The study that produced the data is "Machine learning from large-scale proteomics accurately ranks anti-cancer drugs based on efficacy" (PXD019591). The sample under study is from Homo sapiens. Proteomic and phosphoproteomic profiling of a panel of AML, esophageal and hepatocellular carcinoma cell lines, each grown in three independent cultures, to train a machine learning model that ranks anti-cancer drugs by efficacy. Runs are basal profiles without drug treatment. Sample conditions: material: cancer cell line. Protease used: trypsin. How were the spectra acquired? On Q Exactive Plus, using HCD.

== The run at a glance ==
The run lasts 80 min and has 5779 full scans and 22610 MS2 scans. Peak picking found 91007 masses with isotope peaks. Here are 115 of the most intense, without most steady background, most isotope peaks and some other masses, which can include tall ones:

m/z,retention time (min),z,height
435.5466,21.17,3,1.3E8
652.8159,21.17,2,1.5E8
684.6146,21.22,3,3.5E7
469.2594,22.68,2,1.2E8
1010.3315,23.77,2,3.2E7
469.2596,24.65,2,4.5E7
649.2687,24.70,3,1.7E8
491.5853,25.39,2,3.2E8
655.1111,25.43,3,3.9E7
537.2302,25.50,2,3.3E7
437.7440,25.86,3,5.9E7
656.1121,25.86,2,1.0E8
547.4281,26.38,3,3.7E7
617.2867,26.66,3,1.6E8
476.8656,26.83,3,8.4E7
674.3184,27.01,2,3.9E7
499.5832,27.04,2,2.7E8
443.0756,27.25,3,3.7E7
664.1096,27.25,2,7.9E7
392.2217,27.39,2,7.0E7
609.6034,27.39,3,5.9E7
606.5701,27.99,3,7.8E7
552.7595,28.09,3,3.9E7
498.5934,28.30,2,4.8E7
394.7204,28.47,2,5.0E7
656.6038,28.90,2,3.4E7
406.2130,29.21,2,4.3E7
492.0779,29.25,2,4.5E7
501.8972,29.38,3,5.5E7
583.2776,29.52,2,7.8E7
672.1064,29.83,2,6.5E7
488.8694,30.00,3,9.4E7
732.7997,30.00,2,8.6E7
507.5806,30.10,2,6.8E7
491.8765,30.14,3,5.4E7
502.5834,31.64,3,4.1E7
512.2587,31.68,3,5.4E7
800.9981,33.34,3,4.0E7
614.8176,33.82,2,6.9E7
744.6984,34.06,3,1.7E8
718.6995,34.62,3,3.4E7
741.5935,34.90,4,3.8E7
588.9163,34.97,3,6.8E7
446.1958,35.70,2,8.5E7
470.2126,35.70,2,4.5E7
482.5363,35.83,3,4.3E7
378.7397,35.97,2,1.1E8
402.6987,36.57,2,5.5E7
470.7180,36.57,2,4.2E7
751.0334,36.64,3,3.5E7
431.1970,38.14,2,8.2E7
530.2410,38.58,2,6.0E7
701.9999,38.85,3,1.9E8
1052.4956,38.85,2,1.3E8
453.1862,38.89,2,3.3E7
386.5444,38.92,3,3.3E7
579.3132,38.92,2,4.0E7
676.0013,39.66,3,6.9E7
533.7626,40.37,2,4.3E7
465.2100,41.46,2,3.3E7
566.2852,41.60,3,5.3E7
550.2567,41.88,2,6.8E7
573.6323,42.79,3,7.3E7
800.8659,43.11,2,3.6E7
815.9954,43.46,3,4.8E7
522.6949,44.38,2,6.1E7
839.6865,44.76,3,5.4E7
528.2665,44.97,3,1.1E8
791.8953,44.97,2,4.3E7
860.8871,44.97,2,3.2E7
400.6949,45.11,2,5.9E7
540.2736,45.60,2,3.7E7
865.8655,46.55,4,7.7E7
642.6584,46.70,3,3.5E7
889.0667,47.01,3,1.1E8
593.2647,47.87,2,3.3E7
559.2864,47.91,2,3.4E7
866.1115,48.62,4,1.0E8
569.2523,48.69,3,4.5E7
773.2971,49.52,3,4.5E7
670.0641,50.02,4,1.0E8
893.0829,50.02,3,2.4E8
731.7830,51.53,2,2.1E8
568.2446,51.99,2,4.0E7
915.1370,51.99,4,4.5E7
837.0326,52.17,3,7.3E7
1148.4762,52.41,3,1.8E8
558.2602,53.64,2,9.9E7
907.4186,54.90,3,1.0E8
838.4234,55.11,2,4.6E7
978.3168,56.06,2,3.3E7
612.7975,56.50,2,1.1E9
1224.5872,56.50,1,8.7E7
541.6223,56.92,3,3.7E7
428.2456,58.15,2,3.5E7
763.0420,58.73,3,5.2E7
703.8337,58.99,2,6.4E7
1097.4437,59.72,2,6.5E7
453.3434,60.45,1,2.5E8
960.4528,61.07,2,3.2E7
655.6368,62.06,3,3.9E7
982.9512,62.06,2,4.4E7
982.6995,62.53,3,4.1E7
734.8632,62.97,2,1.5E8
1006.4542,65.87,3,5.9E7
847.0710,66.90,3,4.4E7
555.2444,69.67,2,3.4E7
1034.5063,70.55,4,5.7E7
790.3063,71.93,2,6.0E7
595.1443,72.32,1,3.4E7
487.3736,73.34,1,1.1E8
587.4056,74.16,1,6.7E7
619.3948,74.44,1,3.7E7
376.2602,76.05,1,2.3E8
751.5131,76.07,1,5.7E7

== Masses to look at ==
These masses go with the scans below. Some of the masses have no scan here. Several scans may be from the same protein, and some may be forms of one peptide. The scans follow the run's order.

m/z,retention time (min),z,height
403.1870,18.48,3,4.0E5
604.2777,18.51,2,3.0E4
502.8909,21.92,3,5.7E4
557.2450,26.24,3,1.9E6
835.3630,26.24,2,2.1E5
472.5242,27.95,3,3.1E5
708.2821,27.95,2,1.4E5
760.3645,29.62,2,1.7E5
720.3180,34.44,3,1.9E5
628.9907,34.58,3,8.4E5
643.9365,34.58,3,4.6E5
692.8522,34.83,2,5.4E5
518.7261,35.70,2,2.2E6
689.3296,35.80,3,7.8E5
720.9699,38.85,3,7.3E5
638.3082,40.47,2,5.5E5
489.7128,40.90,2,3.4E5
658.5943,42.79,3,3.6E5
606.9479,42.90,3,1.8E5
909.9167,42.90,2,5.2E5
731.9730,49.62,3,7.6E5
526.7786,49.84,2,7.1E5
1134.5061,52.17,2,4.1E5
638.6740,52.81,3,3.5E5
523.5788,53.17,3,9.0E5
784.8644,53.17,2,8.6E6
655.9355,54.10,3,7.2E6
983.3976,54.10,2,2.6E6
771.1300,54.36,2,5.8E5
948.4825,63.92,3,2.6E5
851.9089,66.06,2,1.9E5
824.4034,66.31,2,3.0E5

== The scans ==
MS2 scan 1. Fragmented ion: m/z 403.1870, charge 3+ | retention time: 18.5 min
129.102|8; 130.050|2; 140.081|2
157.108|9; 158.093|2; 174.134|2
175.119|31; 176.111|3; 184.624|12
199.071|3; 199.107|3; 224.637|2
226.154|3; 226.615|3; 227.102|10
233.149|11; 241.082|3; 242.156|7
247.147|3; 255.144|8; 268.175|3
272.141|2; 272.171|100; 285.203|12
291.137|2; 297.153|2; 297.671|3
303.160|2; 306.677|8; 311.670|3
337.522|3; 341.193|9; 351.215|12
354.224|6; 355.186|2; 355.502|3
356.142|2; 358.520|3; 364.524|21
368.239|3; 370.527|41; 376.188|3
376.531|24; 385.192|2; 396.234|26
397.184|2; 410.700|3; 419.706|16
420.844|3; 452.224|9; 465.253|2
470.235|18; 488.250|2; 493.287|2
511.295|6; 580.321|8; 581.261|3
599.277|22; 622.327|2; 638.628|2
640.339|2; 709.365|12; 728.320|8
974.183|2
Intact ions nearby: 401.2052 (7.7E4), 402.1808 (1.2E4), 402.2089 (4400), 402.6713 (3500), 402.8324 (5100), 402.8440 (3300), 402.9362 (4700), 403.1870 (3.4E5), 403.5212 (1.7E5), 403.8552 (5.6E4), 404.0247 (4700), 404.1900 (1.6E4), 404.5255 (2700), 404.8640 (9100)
Matched peaks: 175.119 -> y(1) +R, 272.171 -> y(2) +P, 285.203 -> b(2) +RK, 511.295 -> b(4) +PE, 640.339 -> b(5) +E, 385.192 -> b(6)^2 +E, 157.108 -> y(1)-H2O, 158.093 -> y(1)-NH3, 255.144 -> y(2)-NH3, 341.193 -> y(3)-H3PO4, 470.235 -> y(4)-H3PO4, 599.277 -> y(5)-H3PO4, 728.320 -> y(6)-H3PO4, 268.175 -> b(2)-NH3, 493.287 -> b(4)-H2O, 247.147 -> b(4)-H2O^2, 622.327 -> b(5)-H2O, 311.670 -> b(5)-H2O^2, 376.188 -> b(6)-H2O^2, 419.706 -> b(7)-H3PO4^2, 370.527 -> p-H3PO4^3, 397.184 -> p-H2O^3, 199.107 -> internal PE-CO, 226.154 -> internal KP, 227.102 -> internal PE, 356.142 -> internal PEE
Sequences that fit:
1. RKPEEES(ph)PR (confidence 99%)
Protein: Nuclear autoantigenic sperm protein (NASP, P49321)

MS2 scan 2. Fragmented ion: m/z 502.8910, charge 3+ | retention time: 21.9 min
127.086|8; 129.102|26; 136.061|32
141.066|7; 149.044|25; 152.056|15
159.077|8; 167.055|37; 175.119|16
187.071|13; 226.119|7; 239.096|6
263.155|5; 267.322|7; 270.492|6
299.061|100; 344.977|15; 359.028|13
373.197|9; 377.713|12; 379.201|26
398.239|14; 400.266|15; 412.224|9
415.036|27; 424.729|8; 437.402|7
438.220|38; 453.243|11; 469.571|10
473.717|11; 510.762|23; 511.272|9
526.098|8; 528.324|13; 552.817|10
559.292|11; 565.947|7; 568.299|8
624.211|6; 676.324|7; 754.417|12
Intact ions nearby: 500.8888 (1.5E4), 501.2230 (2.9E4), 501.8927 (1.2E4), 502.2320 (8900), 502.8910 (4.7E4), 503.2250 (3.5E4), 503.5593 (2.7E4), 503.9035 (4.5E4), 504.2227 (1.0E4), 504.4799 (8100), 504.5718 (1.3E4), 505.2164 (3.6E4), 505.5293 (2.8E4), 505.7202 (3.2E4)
Matched peaks: 175.119 -> y(1) +R, 400.266 -> y(3) +PK, 528.324 -> y(4) +Q, 754.417 -> y(6) +PE, 377.713 -> y(6)^2, 187.071 -> b(2) +AD, 412.224 -> y(7)-H3PO4^2, 568.299 -> y(11)-H3PO4^2, 159.077 -> a(2)
Sequences that fit:
1. ADSPGASS(ph)PEQPKR (confidence 75%)
Protein: ETS-related transcription factor Elf-1 (ELF1, P32519), if the peptide is right

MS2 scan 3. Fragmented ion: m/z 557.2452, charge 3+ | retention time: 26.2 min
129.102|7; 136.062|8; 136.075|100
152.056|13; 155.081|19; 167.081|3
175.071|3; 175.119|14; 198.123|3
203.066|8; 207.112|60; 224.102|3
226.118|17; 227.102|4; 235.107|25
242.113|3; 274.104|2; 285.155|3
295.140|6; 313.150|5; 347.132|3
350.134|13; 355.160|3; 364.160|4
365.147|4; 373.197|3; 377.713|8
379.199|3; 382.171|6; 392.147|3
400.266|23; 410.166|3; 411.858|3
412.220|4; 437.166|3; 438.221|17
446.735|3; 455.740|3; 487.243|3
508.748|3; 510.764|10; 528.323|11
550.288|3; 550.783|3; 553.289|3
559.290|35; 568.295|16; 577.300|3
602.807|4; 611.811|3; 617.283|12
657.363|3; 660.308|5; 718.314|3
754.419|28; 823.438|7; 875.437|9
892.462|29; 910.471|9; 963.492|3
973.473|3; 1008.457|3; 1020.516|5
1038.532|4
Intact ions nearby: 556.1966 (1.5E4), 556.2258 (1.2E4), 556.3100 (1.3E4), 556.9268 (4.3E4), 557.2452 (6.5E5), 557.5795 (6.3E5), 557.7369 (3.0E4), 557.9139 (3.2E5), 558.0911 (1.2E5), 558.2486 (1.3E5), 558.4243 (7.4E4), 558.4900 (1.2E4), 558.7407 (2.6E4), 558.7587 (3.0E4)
Matched peaks: 175.119 -> y(1) +R, 400.266 -> y(3) +PK, 528.323 -> y(4) +Q, 657.363 -> y(5) +E, 754.419 -> y(6) +P, 377.713 -> y(6)^2, 1008.457 -> y(8) +SS(ph), 617.283 -> y(11)^2 +PGA, 718.314 -> y(13)^2 +DS, 235.107 -> b(2) +YA, 350.134 -> b(3) +D, 437.166 -> b(4) +S, 823.438 -> y(7)-H3PO4, 412.220 -> y(7)-H3PO4^2, 910.471 -> y(8)-H3PO4, 455.740 -> y(8)-H3PO4^2, 1038.532 -> y(10)-H3PO4, 568.295 -> y(11)-H3PO4^2, 611.811 -> y(12)-H3PO4^2, 207.112 -> a(2), 155.081 -> internal PG, 175.071 -> internal DS-CO, 198.123 -> internal QP-CO, 203.066 -> internal DS, 224.102 -> internal SPG-H2O, 226.118 -> internal QP, 227.102 -> internal PE, 242.113 -> internal SPG, 274.104 -> internal ADS, 313.150 -> internal SPGA, 355.160 -> internal PEQ, 136.075 -> imm. Y
Sequences that fit:
1. YADSPGASS(ph)PEQPKR (confidence 98%)
Protein: ETS-related transcription factor Elf-1 (ELF1, P32519)

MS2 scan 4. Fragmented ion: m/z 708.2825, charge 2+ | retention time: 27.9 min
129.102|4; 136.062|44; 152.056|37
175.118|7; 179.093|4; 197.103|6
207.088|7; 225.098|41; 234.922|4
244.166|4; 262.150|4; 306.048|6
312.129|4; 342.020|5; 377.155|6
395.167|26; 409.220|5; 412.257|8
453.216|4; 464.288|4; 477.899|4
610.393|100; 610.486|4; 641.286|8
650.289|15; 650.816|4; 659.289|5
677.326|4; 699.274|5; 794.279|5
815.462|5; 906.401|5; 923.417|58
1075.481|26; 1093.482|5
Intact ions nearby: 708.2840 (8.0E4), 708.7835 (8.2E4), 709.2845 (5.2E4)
Matched peaks: 175.118 -> y(1) +R, 262.150 -> y(2) +S, 409.220 -> y(3) +F, 923.417 -> y(8), 225.098 -> b(2) +HS, 312.129 -> b(3) +S, 1093.482 -> y(10)-H3PO4, 207.088 -> b(2)-H2O, 395.167 -> b(4)-H3PO4, 197.103 -> a(2), 659.289 -> p-H3PO4^2, 699.274 -> p-H2O^2
Sequences that fit:
1. HSST(ph)PNSSEFSR (confidence 95%)
Protein: Protein SREK1IP1 (SREK1IP1, Q8N9Q2)

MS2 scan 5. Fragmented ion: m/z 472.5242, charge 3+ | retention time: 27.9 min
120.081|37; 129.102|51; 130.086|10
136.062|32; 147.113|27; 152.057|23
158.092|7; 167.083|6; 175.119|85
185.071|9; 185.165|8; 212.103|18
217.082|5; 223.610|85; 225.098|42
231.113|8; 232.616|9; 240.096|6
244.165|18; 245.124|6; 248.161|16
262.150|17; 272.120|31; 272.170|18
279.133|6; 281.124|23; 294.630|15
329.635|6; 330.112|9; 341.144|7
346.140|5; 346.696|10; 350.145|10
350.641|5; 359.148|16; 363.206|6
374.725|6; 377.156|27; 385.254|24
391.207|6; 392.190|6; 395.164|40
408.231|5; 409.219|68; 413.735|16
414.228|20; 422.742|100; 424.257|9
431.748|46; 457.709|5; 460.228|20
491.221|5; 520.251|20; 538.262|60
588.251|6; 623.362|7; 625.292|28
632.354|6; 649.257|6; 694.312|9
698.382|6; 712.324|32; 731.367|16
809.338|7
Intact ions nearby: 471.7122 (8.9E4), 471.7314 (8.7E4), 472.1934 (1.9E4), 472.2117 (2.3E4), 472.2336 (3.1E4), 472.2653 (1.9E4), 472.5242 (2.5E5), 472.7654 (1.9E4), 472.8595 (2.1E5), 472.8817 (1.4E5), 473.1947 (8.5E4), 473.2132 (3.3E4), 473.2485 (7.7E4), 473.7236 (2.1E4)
The same neutral mass as scan 4, in a different charge state and at about the same time. Shared peaks include scan 4's b(2), y(1), y(2) and y(3).
Matched peaks: 175.119 -> y(1) +R, 262.150 -> y(2) +S, 409.219 -> y(3) +F, 538.262 -> y(4) +E, 625.292 -> y(5) +S, 712.324 -> y(6) +S, 225.098 -> b(2) +HS, 158.092 -> y(1)-NH3, 245.124 -> y(2)-NH3, 391.207 -> y(3)-H2O, 392.190 -> y(3)-NH3, 520.251 -> y(4)-H2O, 694.312 -> y(6)-H2O, 809.338 -> y(7)-NH3, 395.164 -> b(4)-H3PO4, 120.081 -> imm. F
Sequences that fit:
1. HSST(ph)PNSSEFSR (confidence 65%)
2. HSS(ph)TPNSSEFSR (confidence 35%)
The doubt is over which residue is modified.
Protein: Protein SREK1IP1 (SREK1IP1, Q8N9Q2)

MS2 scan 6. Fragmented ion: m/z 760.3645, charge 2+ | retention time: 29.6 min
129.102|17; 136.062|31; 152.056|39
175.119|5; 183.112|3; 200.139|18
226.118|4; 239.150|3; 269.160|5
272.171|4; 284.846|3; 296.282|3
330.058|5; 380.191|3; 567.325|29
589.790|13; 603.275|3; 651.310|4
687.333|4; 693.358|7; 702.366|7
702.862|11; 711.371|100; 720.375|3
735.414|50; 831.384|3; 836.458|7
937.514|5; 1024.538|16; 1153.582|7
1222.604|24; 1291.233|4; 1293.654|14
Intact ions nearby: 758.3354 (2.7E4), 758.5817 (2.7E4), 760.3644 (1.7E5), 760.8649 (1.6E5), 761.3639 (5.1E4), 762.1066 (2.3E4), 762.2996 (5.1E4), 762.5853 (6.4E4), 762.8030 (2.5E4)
Matched peaks: 175.119 -> y(1) +R, 272.171 -> y(2) +P, 567.325 -> y(5) +PPT, 735.414 -> y(7) +PA, 836.458 -> y(8) +T, 937.514 -> y(9) +T, 1024.538 -> y(10) +S, 1153.582 -> y(11) +E, 200.139 -> b(2) +KA, 1222.604 -> y(12)-H3PO4, 183.112 -> b(2)-NH3, 269.160 -> b(3)-H3PO4, 687.333 -> b(7)-H3PO4, 711.371 -> p-H3PO4^2
Sequences that fit:
1. KAS(ph)ESTTPAPPTPR (confidence 99%)
Protein: MICAL-like protein 1 (MICALL1, Q8N3F8)

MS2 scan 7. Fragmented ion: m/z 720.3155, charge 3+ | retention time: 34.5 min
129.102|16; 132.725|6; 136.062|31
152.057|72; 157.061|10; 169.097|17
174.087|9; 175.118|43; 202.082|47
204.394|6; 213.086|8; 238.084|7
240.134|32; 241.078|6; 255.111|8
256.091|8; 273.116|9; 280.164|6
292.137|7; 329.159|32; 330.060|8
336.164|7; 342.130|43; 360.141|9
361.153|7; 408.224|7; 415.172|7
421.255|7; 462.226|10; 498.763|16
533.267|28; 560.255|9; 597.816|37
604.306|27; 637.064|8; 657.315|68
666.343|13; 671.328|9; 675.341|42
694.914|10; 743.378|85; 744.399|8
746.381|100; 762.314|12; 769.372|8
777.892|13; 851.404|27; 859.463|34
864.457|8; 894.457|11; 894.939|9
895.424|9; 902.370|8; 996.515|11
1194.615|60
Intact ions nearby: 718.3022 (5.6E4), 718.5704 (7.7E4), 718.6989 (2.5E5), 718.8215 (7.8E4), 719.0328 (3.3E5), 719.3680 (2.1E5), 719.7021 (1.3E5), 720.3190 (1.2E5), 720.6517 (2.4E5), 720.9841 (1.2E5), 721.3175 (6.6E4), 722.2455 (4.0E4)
Matched peaks: 175.118 -> y(1) +R, 462.226 -> y(4) +SAE, 533.267 -> y(5) +A, 604.306 -> y(6) +A, 675.341 -> y(7) +A, 746.381 -> y(8) +A, 859.463 -> y(9) +L, 996.515 -> y(10) +H, 498.763 -> y(10)^2, 1194.615 -> y(12) +PT, 597.816 -> y(12)^2, 666.343 -> y(13)^2 +H, 743.378 -> y(15)^2 +PG, 202.082 -> b(2) +NS, 273.116 -> b(3) +A, 777.892 -> y(16)-H3PO4^2, 851.404 -> y(17)-H3PO4^2, 255.111 -> b(3)-H2O, 256.091 -> b(3)-NH3, 174.087 -> a(2), 336.164 -> internal HPT
Sequences that fit:
1. NSASM(ox)S(ph)PGHPTHLAAAASAER (confidence 99%)
Protein: Nuclear receptor corepressor 1 (NCOR1, O75376)

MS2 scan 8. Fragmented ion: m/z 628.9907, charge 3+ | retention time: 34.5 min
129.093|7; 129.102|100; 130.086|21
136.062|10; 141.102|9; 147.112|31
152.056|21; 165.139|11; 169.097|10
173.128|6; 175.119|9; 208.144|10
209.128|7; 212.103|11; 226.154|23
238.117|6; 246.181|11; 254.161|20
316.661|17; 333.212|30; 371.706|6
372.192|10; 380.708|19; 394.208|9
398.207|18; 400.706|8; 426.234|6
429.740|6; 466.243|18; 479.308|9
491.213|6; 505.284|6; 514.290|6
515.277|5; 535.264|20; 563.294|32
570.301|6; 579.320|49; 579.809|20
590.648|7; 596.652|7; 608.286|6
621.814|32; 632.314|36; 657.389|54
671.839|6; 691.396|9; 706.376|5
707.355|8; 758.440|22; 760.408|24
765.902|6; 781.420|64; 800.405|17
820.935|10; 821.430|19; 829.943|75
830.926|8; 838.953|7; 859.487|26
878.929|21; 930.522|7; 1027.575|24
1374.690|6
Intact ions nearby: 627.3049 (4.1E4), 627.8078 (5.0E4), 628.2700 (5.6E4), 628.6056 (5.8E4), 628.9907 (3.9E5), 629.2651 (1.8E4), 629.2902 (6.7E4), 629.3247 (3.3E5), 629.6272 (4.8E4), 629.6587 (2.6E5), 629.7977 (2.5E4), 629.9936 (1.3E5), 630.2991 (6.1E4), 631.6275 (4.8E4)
Matched peaks: 147.112 -> y(1) +K, 246.181 -> y(2) +V, 333.212 -> y(3) +S, 657.389 -> y(6) +PNI, 758.440 -> y(7) +T, 859.487 -> y(8) +T, 930.522 -> y(9) +A, 1027.575 -> y(10) +P, 514.290 -> y(10)^2, 878.929 -> y(16)^2, 226.154 -> b(2) +KP, 479.308 -> b(4) +PR, 129.102 -> y(1)-H2O, 130.086 -> y(1)-NH3, 505.284 -> y(10)-H2O^2, 781.420 -> y(15)-H3PO4^2, 829.943 -> y(16)-H3PO4^2, 208.144 -> b(2)-H2O, 209.128 -> b(2)-NH3, 760.408 -> b(7)-H3PO4, 380.708 -> b(7)-H3PO4^2, 515.277 -> b(10)-H3PO4^2, 820.935 -> b(16)-H3PO4^2, 141.102 -> internal PA-CO, 169.097 -> internal PA, 212.103 -> internal PN, 254.161 -> internal PR, 426.234 -> internal TPNI, 563.294 -> internal PPRPD, 821.430 -> b(16)-H3PO4^2 isotope
Sequences that fit:
1. KPPRPDS(ph)PATTPNISVK (confidence 99%)
Protein: ETS-related transcription factor Elf-1 (ELF1, P32519)

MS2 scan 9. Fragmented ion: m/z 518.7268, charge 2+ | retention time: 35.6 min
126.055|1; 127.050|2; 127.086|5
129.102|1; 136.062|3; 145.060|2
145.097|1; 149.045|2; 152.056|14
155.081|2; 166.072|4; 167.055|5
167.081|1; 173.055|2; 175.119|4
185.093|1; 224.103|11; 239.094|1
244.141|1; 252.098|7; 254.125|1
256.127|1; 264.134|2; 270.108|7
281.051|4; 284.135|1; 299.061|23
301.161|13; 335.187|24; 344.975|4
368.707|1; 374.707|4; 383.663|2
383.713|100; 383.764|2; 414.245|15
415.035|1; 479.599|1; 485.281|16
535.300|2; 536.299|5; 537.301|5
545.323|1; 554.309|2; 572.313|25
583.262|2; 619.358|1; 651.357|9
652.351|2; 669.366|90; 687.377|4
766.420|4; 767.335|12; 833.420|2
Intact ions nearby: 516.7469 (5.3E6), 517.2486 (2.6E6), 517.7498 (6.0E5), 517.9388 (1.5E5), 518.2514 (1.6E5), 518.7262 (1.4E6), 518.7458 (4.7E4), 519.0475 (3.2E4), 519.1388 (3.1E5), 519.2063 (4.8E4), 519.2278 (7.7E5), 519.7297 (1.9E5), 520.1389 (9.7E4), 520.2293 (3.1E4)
Matched peaks: 175.119 -> y(1) +R, 583.262 -> y(5), 767.335 -> y(7) +PS, 173.055 -> b(2) +DG, 270.108 -> b(3) +P, 244.141 -> y(2)-H3PO4, 301.161 -> y(3)-H3PO4, 414.245 -> y(4)-H3PO4, 485.281 -> y(5)-H3PO4, 572.313 -> y(6)-H3PO4, 669.366 -> y(7)-H3PO4, 335.187 -> y(7)-H3PO4^2, 766.420 -> y(8)-H3PO4, 383.713 -> y(8)-H3PO4^2, 252.098 -> b(3)-H2O, 145.060 -> a(2), 127.086 -> internal GP-CO, 155.081 -> internal GP, 167.081 -> internal PS-H2O, 185.093 -> internal PS, 256.127 -> internal PSA
Sequences that fit:
1. DGPPSALGS(ph)R (confidence 99%)
Protein: RAS protein activator like-3 (RASAL3, Q86YV0)

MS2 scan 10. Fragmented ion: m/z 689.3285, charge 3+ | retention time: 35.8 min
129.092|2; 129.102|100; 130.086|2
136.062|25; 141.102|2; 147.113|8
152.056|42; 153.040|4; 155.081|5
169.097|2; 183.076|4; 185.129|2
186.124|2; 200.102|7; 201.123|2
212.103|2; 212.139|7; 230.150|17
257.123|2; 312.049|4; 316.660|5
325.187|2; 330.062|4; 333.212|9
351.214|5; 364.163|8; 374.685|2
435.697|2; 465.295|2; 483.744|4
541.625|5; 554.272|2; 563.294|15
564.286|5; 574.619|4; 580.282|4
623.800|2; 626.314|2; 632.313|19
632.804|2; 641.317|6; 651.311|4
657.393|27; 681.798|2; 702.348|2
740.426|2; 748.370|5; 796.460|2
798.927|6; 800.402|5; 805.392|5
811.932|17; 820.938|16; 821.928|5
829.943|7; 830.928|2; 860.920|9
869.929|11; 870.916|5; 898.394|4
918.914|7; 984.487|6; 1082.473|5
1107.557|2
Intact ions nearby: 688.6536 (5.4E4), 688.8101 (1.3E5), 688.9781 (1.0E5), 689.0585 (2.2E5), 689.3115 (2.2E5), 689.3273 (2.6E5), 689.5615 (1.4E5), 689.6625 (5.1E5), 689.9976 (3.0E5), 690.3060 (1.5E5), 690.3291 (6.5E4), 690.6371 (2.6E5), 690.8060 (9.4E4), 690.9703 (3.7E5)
Compared with scan 8, the neutral mass is about 181.01 Da heavier. Recurring here: scan 8's y(1), y(3) and y(6).
Matched peaks: 147.113 -> y(1) +K, 333.212 -> y(3) +SV, 657.393 -> y(6) +PNI, 1107.557 -> y(10), 554.272 -> y(10)^2, 918.914 -> y(16)^2, 230.150 -> b(2) +TK, 129.102 -> y(1)-H2O, 130.086 -> y(1)-NH3, 740.426 -> y(7)-H3PO4, 869.929 -> y(16)-H3PO4^2, 212.139 -> b(2)-H2O
Sequences that fit:
1. TKPPRPDS(ph)PATT(ph)PNISVK (confidence 75%)
2. TKPPRPDS(ph)PAT(ph)TPNISVK (confidence 10%)
The doubt is over which residue is modified.
Protein: ETS-related transcription factor Elf-1 (ELF1, P32519)

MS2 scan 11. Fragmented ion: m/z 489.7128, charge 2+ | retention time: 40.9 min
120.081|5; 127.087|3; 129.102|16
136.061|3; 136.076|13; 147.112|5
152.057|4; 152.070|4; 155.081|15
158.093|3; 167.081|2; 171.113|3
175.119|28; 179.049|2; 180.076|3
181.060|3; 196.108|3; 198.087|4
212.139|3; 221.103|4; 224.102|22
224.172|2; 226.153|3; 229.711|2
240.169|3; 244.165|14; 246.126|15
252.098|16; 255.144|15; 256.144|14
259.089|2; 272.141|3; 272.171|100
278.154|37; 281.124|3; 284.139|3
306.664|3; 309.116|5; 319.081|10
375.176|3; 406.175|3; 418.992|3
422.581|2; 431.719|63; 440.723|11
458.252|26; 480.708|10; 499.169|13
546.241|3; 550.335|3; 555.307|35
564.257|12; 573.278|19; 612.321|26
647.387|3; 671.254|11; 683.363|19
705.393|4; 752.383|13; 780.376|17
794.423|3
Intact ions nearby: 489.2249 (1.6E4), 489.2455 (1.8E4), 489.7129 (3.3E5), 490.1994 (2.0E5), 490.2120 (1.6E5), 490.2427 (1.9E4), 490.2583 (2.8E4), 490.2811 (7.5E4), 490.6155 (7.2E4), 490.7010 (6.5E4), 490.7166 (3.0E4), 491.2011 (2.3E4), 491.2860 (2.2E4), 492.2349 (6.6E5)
Matched peaks: 175.119 -> y(1) +R, 272.171 -> y(2) +P, 458.252 -> y(3) +W, 555.307 -> y(4) +P, 278.154 -> y(4)^2, 612.321 -> y(5) +G, 306.664 -> y(5)^2, 683.363 -> y(6) +A, 158.093 -> y(1)-NH3, 255.144 -> y(2)-NH3, 752.383 -> y(7)-H3PO4, 198.087 -> b(2)-H3PO4, 440.723 -> p-H3PO4^2, 480.708 -> p-H2O^2, 127.087 -> internal GP-CO, 155.081 -> internal GP, 256.144 -> internal PW-CO, 284.139 -> internal PW
Sequences that fit:
1. QS(ph)AGPWPR (confidence 99%)
Protein: RAS protein activator like-3 (RASAL3, Q86YV0)

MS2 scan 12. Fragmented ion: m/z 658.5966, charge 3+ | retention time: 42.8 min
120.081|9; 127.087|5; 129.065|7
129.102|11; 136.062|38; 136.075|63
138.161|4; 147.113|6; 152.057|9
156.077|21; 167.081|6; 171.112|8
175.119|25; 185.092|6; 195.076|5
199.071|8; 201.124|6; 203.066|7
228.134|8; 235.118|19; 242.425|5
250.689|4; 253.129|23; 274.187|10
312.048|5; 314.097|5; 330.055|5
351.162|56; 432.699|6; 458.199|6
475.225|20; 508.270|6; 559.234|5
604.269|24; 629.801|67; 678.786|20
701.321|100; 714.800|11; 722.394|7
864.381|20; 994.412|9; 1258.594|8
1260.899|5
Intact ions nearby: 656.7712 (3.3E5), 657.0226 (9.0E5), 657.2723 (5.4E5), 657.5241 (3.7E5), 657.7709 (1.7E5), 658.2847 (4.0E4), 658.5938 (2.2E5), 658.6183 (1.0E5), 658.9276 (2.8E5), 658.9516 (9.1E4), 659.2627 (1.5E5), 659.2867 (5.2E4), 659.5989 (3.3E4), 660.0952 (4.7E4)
Matched peaks: 175.119 -> y(1) +R, 475.225 -> y(4) +NGE, 604.269 -> y(5) +E, 701.321 -> y(6) +P, 351.162 -> y(6)^2, 864.381 -> y(7) +Y, 432.699 -> y(7)^2, 203.066 -> b(2) +DS, 559.234 -> b(5) +ENL, 458.199 -> y(4)-NH3, 314.097 -> b(3)-H2O, 167.081 -> internal PS-H2O, 185.092 -> internal PS, 228.134 -> internal NL, 136.075 -> imm. Y
Sequences that fit:
1. DSENLAS(ph)PSEYPENGER (confidence 80%)
2. DSENLASPS(ph)EYPENGER (confidence 10%)
The doubt is over which residue is modified.
Protein: Nuclear pore complex protein Nup98-Nup96 (NUP98, P52948)

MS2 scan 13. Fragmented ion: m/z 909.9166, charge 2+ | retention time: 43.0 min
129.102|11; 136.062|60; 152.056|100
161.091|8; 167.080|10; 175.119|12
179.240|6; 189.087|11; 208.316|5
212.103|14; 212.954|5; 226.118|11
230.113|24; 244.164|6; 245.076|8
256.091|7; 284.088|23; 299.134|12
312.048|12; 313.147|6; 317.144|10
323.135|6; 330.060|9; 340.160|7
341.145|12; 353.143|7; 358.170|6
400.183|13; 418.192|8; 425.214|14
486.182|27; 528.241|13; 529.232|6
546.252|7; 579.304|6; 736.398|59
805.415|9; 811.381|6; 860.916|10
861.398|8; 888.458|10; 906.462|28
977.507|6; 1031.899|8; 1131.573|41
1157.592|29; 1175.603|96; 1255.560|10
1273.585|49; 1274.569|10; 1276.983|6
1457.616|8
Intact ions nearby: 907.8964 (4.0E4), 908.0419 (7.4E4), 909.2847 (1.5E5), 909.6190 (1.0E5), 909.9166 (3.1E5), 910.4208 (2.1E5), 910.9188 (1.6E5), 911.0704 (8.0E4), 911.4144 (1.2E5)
Matched peaks: 175.119 -> y(1) +R, 425.214 -> y(3) +SY, 736.398 -> y(6) +PLT, 1273.585 -> y(11), 189.087 -> b(2) +TS, 317.144 -> b(3) +Q, 418.192 -> b(4) +T, 546.252 -> b(5) +Q, 805.415 -> y(7)-H3PO4, 906.462 -> y(8)-H3PO4, 977.507 -> y(9)-H3PO4, 1175.603 -> y(11)-H3PO4, 1255.560 -> y(11)-H2O, 299.134 -> b(3)-H2O, 400.183 -> b(4)-H2O, 528.241 -> b(5)-H2O, 529.232 -> b(5)-NH3, 161.091 -> a(2), 860.916 -> p-H3PO4^2, 212.103 -> internal QT-H2O, 226.118 -> internal QP, 230.113 -> internal QT, 340.160 -> internal QTQ-H2O, 358.170 -> internal QTQ
Sequences that fit:
1. TSQTQPTATS(ph)PLTSYR (confidence 95%)
Protein: RAS protein activator like-3 (RASAL3, Q86YV0)

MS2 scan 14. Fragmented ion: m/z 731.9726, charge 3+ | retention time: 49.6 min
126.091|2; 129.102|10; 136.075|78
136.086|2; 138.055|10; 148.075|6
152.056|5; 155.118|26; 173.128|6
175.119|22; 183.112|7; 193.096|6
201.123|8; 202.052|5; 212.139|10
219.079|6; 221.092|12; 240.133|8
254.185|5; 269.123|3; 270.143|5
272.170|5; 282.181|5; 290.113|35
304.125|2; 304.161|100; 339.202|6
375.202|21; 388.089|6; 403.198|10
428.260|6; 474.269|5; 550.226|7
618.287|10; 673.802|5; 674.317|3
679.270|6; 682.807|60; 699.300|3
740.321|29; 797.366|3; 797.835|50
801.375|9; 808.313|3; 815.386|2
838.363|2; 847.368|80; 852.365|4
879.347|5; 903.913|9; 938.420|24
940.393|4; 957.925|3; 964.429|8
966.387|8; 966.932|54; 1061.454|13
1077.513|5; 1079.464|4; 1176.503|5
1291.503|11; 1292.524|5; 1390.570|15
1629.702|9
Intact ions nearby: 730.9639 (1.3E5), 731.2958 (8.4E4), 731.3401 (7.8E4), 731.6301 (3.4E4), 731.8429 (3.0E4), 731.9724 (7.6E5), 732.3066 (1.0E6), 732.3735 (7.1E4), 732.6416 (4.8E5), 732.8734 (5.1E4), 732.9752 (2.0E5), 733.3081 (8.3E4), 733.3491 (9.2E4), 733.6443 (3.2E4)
Matched peaks: 175.119 -> y(1) +R, 304.161 -> y(2) +E, 550.226 -> y(4) +MD, 679.270 -> y(5) +E, 808.313 -> y(6) +E, 879.347 -> y(7) +A, 966.387 -> y(8) +S, 1079.464 -> y(9) +L, 618.287 -> y(10)^2 +R, 682.807 -> y(11)^2 +E, 740.321 -> y(12)^2 +D, 797.835 -> y(13)^2 +D, 847.368 -> y(14)^2 +V, 903.913 -> y(15)^2 +I, 221.092 -> b(2) +YG, 388.089 -> b(3) +S(ph), 1061.454 -> y(9)-H2O, 673.802 -> y(11)-H2O^2, 838.363 -> y(14)-H2O^2, 938.420 -> y(16)-H3PO4^2, 966.932 -> y(17)-H3PO4^2, 290.113 -> b(3)-H3PO4, 403.198 -> b(4)-H3PO4, 193.096 -> a(2), 173.128 -> internal LS-CO, 183.112 -> internal LS-H2O, 201.123 -> internal LS, 428.260 -> internal RLSA, 136.075 -> imm. Y
Sequences that fit:
1. YGS(ph)IVDDERLSAEEMDER (confidence 99%)
Protein: Ras GTPase-activating-like protein IQGAP2 (IQGAP2, Q13576)

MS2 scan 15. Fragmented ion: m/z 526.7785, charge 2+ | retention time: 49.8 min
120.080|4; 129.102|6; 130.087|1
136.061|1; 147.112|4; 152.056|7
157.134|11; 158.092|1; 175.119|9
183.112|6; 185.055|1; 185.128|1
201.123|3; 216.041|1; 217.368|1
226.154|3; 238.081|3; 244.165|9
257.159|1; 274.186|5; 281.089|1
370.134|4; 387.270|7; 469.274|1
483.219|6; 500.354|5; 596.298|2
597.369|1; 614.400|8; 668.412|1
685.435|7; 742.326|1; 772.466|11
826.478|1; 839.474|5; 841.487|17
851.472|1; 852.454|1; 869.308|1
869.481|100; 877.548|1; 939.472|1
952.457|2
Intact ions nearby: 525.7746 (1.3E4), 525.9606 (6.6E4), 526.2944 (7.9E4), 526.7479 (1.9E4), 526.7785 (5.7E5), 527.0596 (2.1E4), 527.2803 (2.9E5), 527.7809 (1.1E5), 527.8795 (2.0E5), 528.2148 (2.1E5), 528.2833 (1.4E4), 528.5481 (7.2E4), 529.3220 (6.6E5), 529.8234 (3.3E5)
Matched peaks: 175.119 -> y(1) +R, 274.186 -> y(2) +V, 387.270 -> y(3) +L, 500.354 -> y(4) +L, 614.400 -> y(5) +N, 685.435 -> y(6) +A, 772.466 -> y(7) +S, 939.472 -> y(8) +S(ph), 281.089 -> b(2) +IS(ph), 158.092 -> y(1)-NH3, 257.159 -> y(2)-NH3, 597.369 -> y(5)-NH3, 668.412 -> y(6)-NH3, 841.487 -> y(8)-H3PO4, 183.112 -> b(2)-H3PO4
Sequences that fit:
1. IS(ph)SANLLVR (confidence 99%)
Protein: Echinoderm microtubule-associated protein-like 3 (EML3, Q32P44)

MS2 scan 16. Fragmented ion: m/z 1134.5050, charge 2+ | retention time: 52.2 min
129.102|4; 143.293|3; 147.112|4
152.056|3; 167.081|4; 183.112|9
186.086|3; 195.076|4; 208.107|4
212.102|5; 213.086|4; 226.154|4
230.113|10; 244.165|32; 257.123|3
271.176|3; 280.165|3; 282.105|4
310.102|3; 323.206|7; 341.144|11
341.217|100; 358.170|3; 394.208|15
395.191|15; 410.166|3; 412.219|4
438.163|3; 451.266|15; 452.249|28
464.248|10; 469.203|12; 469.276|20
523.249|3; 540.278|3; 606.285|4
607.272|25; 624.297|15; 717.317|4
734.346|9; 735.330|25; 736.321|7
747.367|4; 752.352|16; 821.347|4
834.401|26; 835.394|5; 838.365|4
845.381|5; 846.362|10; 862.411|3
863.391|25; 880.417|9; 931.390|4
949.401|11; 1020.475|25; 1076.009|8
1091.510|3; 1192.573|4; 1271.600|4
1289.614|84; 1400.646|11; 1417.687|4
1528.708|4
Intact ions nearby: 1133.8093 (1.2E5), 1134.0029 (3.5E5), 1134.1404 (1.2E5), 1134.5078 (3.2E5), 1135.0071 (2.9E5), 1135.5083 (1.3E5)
Matched peaks: 147.112 -> y(1) +K, 244.165 -> y(2) +P, 341.217 -> y(3) +P, 469.276 -> y(4) +Q, 747.367 -> y(6) +YD, 834.401 -> y(7) +S, 1020.475 -> y(8) +W, 1091.510 -> y(9) +A, 1289.614 -> y(11) +PT, 230.113 -> b(2) +QT, 129.102 -> y(1)-H2O, 226.154 -> y(2)-H2O, 323.206 -> y(3)-H2O, 451.266 -> y(4)-H2O, 452.249 -> y(4)-NH3, 1271.600 -> y(11)-H2O, 1400.646 -> y(12)-NH3, 1528.708 -> y(13)-NH3, 212.102 -> b(2)-H2O, 213.086 -> b(2)-NH3, 412.219 -> b(4)-H3PO4, 624.297 -> b(6)-H3PO4, 752.352 -> b(7)-H3PO4, 880.417 -> b(8)-H3PO4, 257.123 -> internal QQ, 341.144 -> internal PDQ, 469.203 -> internal PDQQ
Sequences that fit:
1. QTLS(ph)PDQQPTAWSYDQPPK with an M+1 precursor (confidence 99%)
Protein: Phosphatidylinositol 3,4,5-trisphosphate 5-phosphatase 1 (INPP5D, Q92835)

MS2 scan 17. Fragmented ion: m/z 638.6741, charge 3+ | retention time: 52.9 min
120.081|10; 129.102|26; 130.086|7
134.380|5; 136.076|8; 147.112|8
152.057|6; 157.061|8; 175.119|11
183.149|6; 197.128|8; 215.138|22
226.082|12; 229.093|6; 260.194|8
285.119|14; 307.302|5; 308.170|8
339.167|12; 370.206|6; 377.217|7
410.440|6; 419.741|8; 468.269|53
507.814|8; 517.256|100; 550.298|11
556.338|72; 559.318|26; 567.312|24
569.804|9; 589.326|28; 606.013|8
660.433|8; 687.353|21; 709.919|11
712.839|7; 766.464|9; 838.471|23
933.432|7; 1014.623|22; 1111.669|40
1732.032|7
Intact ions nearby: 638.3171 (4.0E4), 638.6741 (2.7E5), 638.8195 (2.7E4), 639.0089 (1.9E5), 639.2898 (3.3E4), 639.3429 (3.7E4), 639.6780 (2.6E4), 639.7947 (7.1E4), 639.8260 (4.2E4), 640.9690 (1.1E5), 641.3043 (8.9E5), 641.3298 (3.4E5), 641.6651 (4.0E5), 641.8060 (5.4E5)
Matched peaks: 147.112 -> y(1) +K, 260.194 -> y(2) +I, 660.433 -> y(6), 1014.623 -> y(10), 507.814 -> y(10)^2, 1111.669 -> y(11) +P, 556.338 -> y(11)^2, 709.919 -> y(14)^2 +VAH, 766.464 -> y(15)^2 +L, 129.102 -> y(1)-H2O, 130.086 -> y(1)-NH3, 215.138 -> y(4)-NH3^2, 157.061 -> b(2)-H3PO4, 285.119 -> b(3)-H3PO4, 606.013 -> p-H3PO4^3, 308.170 -> internal VAH
Sequences that fit:
1. SS(ph)QLVAHPPGTVITSVIK (confidence 60%)
2. S(ph)SQLVAHPPGTVITSVIK (confidence 30%)
The doubt is over which residue is modified.
Protein: ETS-related transcription factor Elf-1 (ELF1, P32519)

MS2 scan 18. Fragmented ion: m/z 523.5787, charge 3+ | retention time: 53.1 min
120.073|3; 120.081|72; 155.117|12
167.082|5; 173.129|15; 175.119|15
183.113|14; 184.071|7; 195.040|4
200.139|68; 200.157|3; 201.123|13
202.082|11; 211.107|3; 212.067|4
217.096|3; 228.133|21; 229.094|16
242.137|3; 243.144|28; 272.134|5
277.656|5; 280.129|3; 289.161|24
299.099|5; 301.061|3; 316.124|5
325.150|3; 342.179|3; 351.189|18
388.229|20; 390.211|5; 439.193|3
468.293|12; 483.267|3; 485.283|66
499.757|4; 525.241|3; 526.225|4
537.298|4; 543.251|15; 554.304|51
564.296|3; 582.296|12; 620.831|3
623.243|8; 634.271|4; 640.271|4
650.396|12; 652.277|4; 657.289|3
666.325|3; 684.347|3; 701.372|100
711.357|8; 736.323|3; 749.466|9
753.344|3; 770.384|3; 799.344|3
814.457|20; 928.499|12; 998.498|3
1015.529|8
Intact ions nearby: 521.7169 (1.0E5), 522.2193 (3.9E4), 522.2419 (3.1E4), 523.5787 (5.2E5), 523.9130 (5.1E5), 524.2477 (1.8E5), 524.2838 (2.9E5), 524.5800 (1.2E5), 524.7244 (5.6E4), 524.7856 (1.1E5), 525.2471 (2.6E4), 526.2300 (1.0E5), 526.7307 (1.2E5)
Matched peaks: 175.119 -> y(1) +R, 289.161 -> y(2) +N, 388.229 -> y(3) +V, 485.283 -> y(4) +P, 243.144 -> y(4)^2, 652.277 -> y(5) +S(ph), 799.344 -> y(6) +F, 228.133 -> b(2) +NL, 342.179 -> b(3) +N, 543.251 -> b(5) +NS, 657.289 -> b(6) +N, 770.384 -> b(7) +L, 272.134 -> y(2)-NH3, 554.304 -> y(5)-H3PO4, 634.271 -> y(5)-H2O, 277.656 -> y(5)-H3PO4^2, 701.372 -> y(6)-H3PO4, 351.189 -> y(6)-H3PO4^2, 814.457 -> y(7)-H3PO4, 928.499 -> y(8)-H3PO4, 1015.529 -> y(9)-H3PO4, 211.107 -> b(2)-NH3, 325.150 -> b(3)-NH3, 439.193 -> b(4)-NH3, 525.241 -> b(5)-H2O, 526.225 -> b(5)-NH3, 640.271 -> b(6)-NH3, 753.344 -> b(7)-NH3, 200.139 -> a(2), 184.071 -> internal NS-H2O, 202.082 -> internal NS, 229.094 -> internal NN, 316.124 -> internal NNS, 120.081 -> imm. F
Sequences that fit:
1. NLNNSNLFS(ph)PVNR (confidence 99%)
Protein: Nuclear pore complex protein Nup98-Nup96 (NUP98, P52948)

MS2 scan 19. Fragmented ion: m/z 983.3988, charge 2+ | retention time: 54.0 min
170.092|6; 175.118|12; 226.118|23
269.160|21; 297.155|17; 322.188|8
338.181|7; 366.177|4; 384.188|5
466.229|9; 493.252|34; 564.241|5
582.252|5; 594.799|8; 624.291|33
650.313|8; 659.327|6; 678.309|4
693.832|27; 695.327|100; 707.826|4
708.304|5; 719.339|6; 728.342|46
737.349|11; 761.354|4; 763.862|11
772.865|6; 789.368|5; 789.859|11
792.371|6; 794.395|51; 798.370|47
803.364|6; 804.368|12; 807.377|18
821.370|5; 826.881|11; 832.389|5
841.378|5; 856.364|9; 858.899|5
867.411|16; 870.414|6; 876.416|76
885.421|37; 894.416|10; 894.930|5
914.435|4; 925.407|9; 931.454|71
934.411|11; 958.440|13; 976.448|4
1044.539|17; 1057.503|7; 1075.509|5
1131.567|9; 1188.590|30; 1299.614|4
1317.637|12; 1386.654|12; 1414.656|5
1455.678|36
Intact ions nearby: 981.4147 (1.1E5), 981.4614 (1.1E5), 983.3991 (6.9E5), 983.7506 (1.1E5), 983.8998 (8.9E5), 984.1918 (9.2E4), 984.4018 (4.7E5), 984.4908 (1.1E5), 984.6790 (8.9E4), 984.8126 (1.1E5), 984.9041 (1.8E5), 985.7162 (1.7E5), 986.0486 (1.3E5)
Matched peaks: 175.118 -> y(1) +R, 322.188 -> y(2) +F, 493.252 -> y(4) +GN, 624.291 -> y(5) +M, 695.327 -> y(6) +A, 794.395 -> y(7) +V, 931.454 -> y(8) +H, 1044.539 -> y(9) +I, 1131.567 -> y(10) +S, 1188.590 -> y(11) +G, 594.799 -> y(11)^2, 1317.637 -> y(12) +E, 914.435 -> y(8)-NH3, 1299.614 -> y(12)-H2O, 650.313 -> y(12)-H2O^2, 1386.654 -> y(13)-H3PO4, 693.832 -> y(13)-H3PO4^2, 737.349 -> y(14)-H3PO4^2, 772.865 -> y(15)-H3PO4^2, 856.364 -> y(16)-H3PO4^2, 226.118 -> b(3)-H3PO4, 297.155 -> b(4)-H3PO4, 384.188 -> b(5)-H3PO4, 934.411 -> p-H3PO4^2, 338.181 -> internal SIH
Sequences that fit:
1. VGS(ph)ASS(ph)EGSIHVAMGNFR (confidence 98%)
Protein: RAS protein activator like-3 (RASAL3, Q86YV0)

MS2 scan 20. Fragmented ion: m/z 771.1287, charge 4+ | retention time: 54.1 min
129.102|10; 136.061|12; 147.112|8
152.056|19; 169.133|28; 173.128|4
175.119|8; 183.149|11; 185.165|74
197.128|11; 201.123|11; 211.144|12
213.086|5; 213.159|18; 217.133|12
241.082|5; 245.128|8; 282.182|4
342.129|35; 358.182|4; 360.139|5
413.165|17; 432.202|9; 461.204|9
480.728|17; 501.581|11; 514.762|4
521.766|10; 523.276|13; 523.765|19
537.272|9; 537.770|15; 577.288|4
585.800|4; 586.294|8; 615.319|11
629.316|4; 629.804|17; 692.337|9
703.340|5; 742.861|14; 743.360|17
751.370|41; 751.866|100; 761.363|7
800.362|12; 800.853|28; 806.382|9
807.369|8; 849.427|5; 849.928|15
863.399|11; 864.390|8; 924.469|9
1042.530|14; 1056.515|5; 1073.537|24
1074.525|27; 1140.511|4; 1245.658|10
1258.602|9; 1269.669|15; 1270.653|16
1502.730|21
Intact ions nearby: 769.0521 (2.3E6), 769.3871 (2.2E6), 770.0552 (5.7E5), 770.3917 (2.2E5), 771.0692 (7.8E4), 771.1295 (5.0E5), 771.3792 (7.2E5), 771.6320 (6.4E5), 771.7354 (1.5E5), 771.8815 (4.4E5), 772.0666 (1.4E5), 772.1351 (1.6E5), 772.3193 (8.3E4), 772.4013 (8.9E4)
Matched peaks: no ion series assigned
Sequences that fit: unassigned

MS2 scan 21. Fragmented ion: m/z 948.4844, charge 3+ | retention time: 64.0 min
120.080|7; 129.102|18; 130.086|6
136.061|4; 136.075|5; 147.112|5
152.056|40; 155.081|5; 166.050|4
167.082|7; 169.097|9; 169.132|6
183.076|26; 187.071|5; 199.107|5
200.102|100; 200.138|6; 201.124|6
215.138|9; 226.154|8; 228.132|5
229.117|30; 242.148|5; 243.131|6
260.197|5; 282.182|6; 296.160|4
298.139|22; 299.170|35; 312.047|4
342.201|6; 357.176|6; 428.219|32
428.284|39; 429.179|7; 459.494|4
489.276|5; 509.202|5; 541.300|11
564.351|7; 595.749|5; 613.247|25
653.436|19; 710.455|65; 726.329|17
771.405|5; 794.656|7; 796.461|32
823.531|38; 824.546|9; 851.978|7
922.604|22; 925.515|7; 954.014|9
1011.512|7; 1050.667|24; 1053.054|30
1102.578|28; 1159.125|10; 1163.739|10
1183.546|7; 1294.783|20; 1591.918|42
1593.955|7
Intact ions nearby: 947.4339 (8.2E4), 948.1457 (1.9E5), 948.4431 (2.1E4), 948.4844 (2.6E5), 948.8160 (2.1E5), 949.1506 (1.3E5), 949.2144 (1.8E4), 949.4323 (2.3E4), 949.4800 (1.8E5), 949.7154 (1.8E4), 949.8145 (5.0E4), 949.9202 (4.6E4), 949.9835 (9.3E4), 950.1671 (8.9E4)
Matched peaks: 147.112 -> y(1) +K, 260.197 -> y(2) +L, 428.284 -> y(4) +PA, 653.436 -> y(6) +PK, 710.455 -> y(7) +G, 823.531 -> y(8) +L, 922.604 -> y(9) +V, 1050.667 -> y(10) +Q, 1163.739 -> y(11) +I, 1294.783 -> y(12) +M, 1591.918 -> y(15) +PAE, 796.461 -> y(15)^2, 925.515 -> y(17)^2 +EE, 954.014 -> y(18)^2 +G, 200.102 -> b(2) +AQ, 299.170 -> b(3) +V, 428.219 -> b(4) +E, 541.300 -> b(5) +I, 129.102 -> y(1)-H2O, 130.086 -> y(1)-NH3, 851.978 -> y(16)-H2O^2, 1053.054 -> y(20)-H3PO4^2, 1102.578 -> y(21)-H3PO4^2, 1159.125 -> y(22)-H3PO4^2, 183.076 -> b(2)-NH3, 155.081 -> internal GP, 169.097 -> internal PA, 187.071 -> internal GE, 200.138 -> internal QV-CO, 201.124 -> internal VE-CO, 215.138 -> internal EI-CO, 226.154 -> internal PK, 228.132 -> internal QV, 229.117 -> internal VE, 242.148 -> internal IQ, 243.131 -> internal EI, 282.182 -> internal PAL, 298.139 -> internal EPA, 342.201 -> internal VEI, 357.176 -> internal QVE, 429.179 -> internal PAEM, 509.202 -> internal IVT(ph)D
Sequences that fit:
1. AQVEIVT(ph)DGEEPAEMIQVLGPKPALK with an M+1 precursor (confidence 99%)
Protein: Macrophage-capping protein (CAPG, P40121)

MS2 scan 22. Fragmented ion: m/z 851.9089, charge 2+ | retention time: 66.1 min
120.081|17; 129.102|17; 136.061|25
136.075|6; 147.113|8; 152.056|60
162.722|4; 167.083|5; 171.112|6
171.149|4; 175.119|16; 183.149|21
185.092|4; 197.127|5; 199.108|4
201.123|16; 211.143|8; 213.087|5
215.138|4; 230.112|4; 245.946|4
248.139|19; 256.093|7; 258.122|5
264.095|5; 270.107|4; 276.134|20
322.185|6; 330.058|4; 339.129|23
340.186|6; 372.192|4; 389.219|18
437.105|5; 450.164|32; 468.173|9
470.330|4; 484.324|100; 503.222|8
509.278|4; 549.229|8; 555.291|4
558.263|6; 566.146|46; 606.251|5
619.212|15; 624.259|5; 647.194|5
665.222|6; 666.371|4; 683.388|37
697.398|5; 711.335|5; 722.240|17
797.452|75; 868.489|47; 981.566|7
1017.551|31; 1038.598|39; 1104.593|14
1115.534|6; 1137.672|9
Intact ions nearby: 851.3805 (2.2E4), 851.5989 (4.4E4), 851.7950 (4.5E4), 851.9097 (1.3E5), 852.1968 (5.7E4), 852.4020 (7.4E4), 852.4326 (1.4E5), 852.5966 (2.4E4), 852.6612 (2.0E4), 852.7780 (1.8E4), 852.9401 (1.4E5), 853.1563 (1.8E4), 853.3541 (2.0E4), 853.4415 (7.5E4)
Matched peaks: 175.119 -> y(1) +R, 484.324 -> y(4) +PVL, 797.452 -> y(7) +PTD, 868.489 -> y(8) +A, 981.566 -> y(9) +L, 1038.598 -> y(10) +G, 1137.672 -> y(11) +V, 213.087 -> b(2) +(pyro)-QT, 437.105 -> b(4) +S(ph)G, 566.146 -> b(5) +E, 665.222 -> b(6) +V, 722.240 -> b(7) +G, 339.129 -> b(4)-H3PO4, 468.173 -> b(5)-H3PO4, 624.259 -> b(7)-H3PO4, 185.092 -> a(2), 171.112 -> internal GL, 197.127 -> internal PV, 199.108 -> internal PT
Sequences that fit:
1. (pyro)-QTS(ph)GEVGLAPTDPVLR (confidence 95%)
Protein: E3 ubiquitin-protein ligase RNF169 (RNF169, Q8NCN4)

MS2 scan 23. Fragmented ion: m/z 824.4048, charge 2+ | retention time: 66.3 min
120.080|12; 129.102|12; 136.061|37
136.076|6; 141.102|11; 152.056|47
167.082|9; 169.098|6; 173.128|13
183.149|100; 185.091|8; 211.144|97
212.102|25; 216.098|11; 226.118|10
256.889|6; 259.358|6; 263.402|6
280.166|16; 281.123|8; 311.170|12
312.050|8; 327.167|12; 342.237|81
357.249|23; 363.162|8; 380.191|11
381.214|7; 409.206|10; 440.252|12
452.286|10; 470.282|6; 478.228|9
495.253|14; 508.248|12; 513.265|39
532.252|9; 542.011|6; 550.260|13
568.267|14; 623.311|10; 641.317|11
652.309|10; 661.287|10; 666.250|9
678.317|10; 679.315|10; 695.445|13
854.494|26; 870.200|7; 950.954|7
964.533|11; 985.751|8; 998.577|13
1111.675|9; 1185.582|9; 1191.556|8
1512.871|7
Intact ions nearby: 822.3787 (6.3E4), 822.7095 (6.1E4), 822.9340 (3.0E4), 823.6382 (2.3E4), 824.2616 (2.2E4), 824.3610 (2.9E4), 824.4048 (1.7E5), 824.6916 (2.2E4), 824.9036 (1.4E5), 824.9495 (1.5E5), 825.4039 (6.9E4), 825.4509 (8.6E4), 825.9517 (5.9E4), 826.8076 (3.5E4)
Matched peaks: no ion series assigned
Sequences that fit: none found

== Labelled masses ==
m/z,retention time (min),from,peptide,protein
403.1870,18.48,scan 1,RKPEEES(ph)PR,NASP
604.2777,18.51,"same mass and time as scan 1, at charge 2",RKPEEES(ph)PR,NASP
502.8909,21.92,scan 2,ADSPGASS(ph)PEQPKR (uncertain),"ELF1, if the peptide is right"
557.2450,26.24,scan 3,YADSPGASS(ph)PEQPKR,ELF1
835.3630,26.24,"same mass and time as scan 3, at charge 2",YADSPGASS(ph)PEQPKR,ELF1
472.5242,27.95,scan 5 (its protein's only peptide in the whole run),HSST(ph)PNSSEFSR (site uncertain),SREK1IP1 (rests on one peptide)
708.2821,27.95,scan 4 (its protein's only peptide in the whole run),HSST(ph)PNSSEFSR,SREK1IP1 (rests on one peptide)
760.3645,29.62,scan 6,KAS(ph)ESTTPAPPTPR,MICALL1
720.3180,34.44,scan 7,NSASM(ox)S(ph)PGHPTHLAAAASAER,NCOR1
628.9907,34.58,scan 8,KPPRPDS(ph)PATTPNISVK,ELF1
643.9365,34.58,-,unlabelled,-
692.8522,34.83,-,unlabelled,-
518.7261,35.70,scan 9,DGPPSALGS(ph)R,RASAL3
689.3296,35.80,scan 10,TKPPRPDS(ph)PATT(ph)PNISVK (site uncertain),ELF1
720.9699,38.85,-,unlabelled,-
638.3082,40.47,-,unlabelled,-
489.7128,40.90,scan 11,QS(ph)AGPWPR,RASAL3
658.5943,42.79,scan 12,DSENLAS(ph)PSEYPENGER (site uncertain),NUP98
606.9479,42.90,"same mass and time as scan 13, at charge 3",TSQTQPTATS(ph)PLTSYR,RASAL3
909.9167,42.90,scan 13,TSQTQPTATS(ph)PLTSYR,RASAL3
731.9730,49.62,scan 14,YGS(ph)IVDDERLSAEEMDER,IQGAP2
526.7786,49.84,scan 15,IS(ph)SANLLVR,EML3
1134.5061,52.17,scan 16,QTLS(ph)PDQQPTAWSYDQPPK with an M+1 precursor,INPP5D
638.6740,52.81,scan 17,SS(ph)QLVAHPPGTVITSVIK (site uncertain),ELF1
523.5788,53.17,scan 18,NLNNSNLFS(ph)PVNR,NUP98
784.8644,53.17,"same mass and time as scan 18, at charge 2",NLNNSNLFS(ph)PVNR,NUP98
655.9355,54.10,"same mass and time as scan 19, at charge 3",VGS(ph)ASS(ph)EGSIHVAMGNFR,RASAL3
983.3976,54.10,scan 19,VGS(ph)ASS(ph)EGSIHVAMGNFR,RASAL3
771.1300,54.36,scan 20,unlabelled,-
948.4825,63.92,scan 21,AQVEIVT(ph)DGEEPAEMIQVLGPKPALK with an M+1 precursor,CAPG
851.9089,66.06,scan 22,(pyro)-QTS(ph)GEVGLAPTDPVLR,RNF169
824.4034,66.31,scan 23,unlabelled,-

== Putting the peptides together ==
- Scans 3, 8, 10 and 17: 4 peptides of ETS-related transcription factor Elf-1 (ELF1, P32519). These scans cover residues 160-174, 180-197 and 541-558 of its 619 residues. Scan 2 may belong here too.
- Scans 9, 11, 13 and 19: 4 peptides of RAS protein activator like-3 (RASAL3, Q86YV0). These scans cover residues 9-24, 162-179, 220-229 and 830-837 of its 1011 residues.
- Scans 12 and 18: 2 peptides of Nuclear pore complex protein Nup98-Nup96 (NUP98, P52948). These scans cover residues 604-633 of its 1817 residues.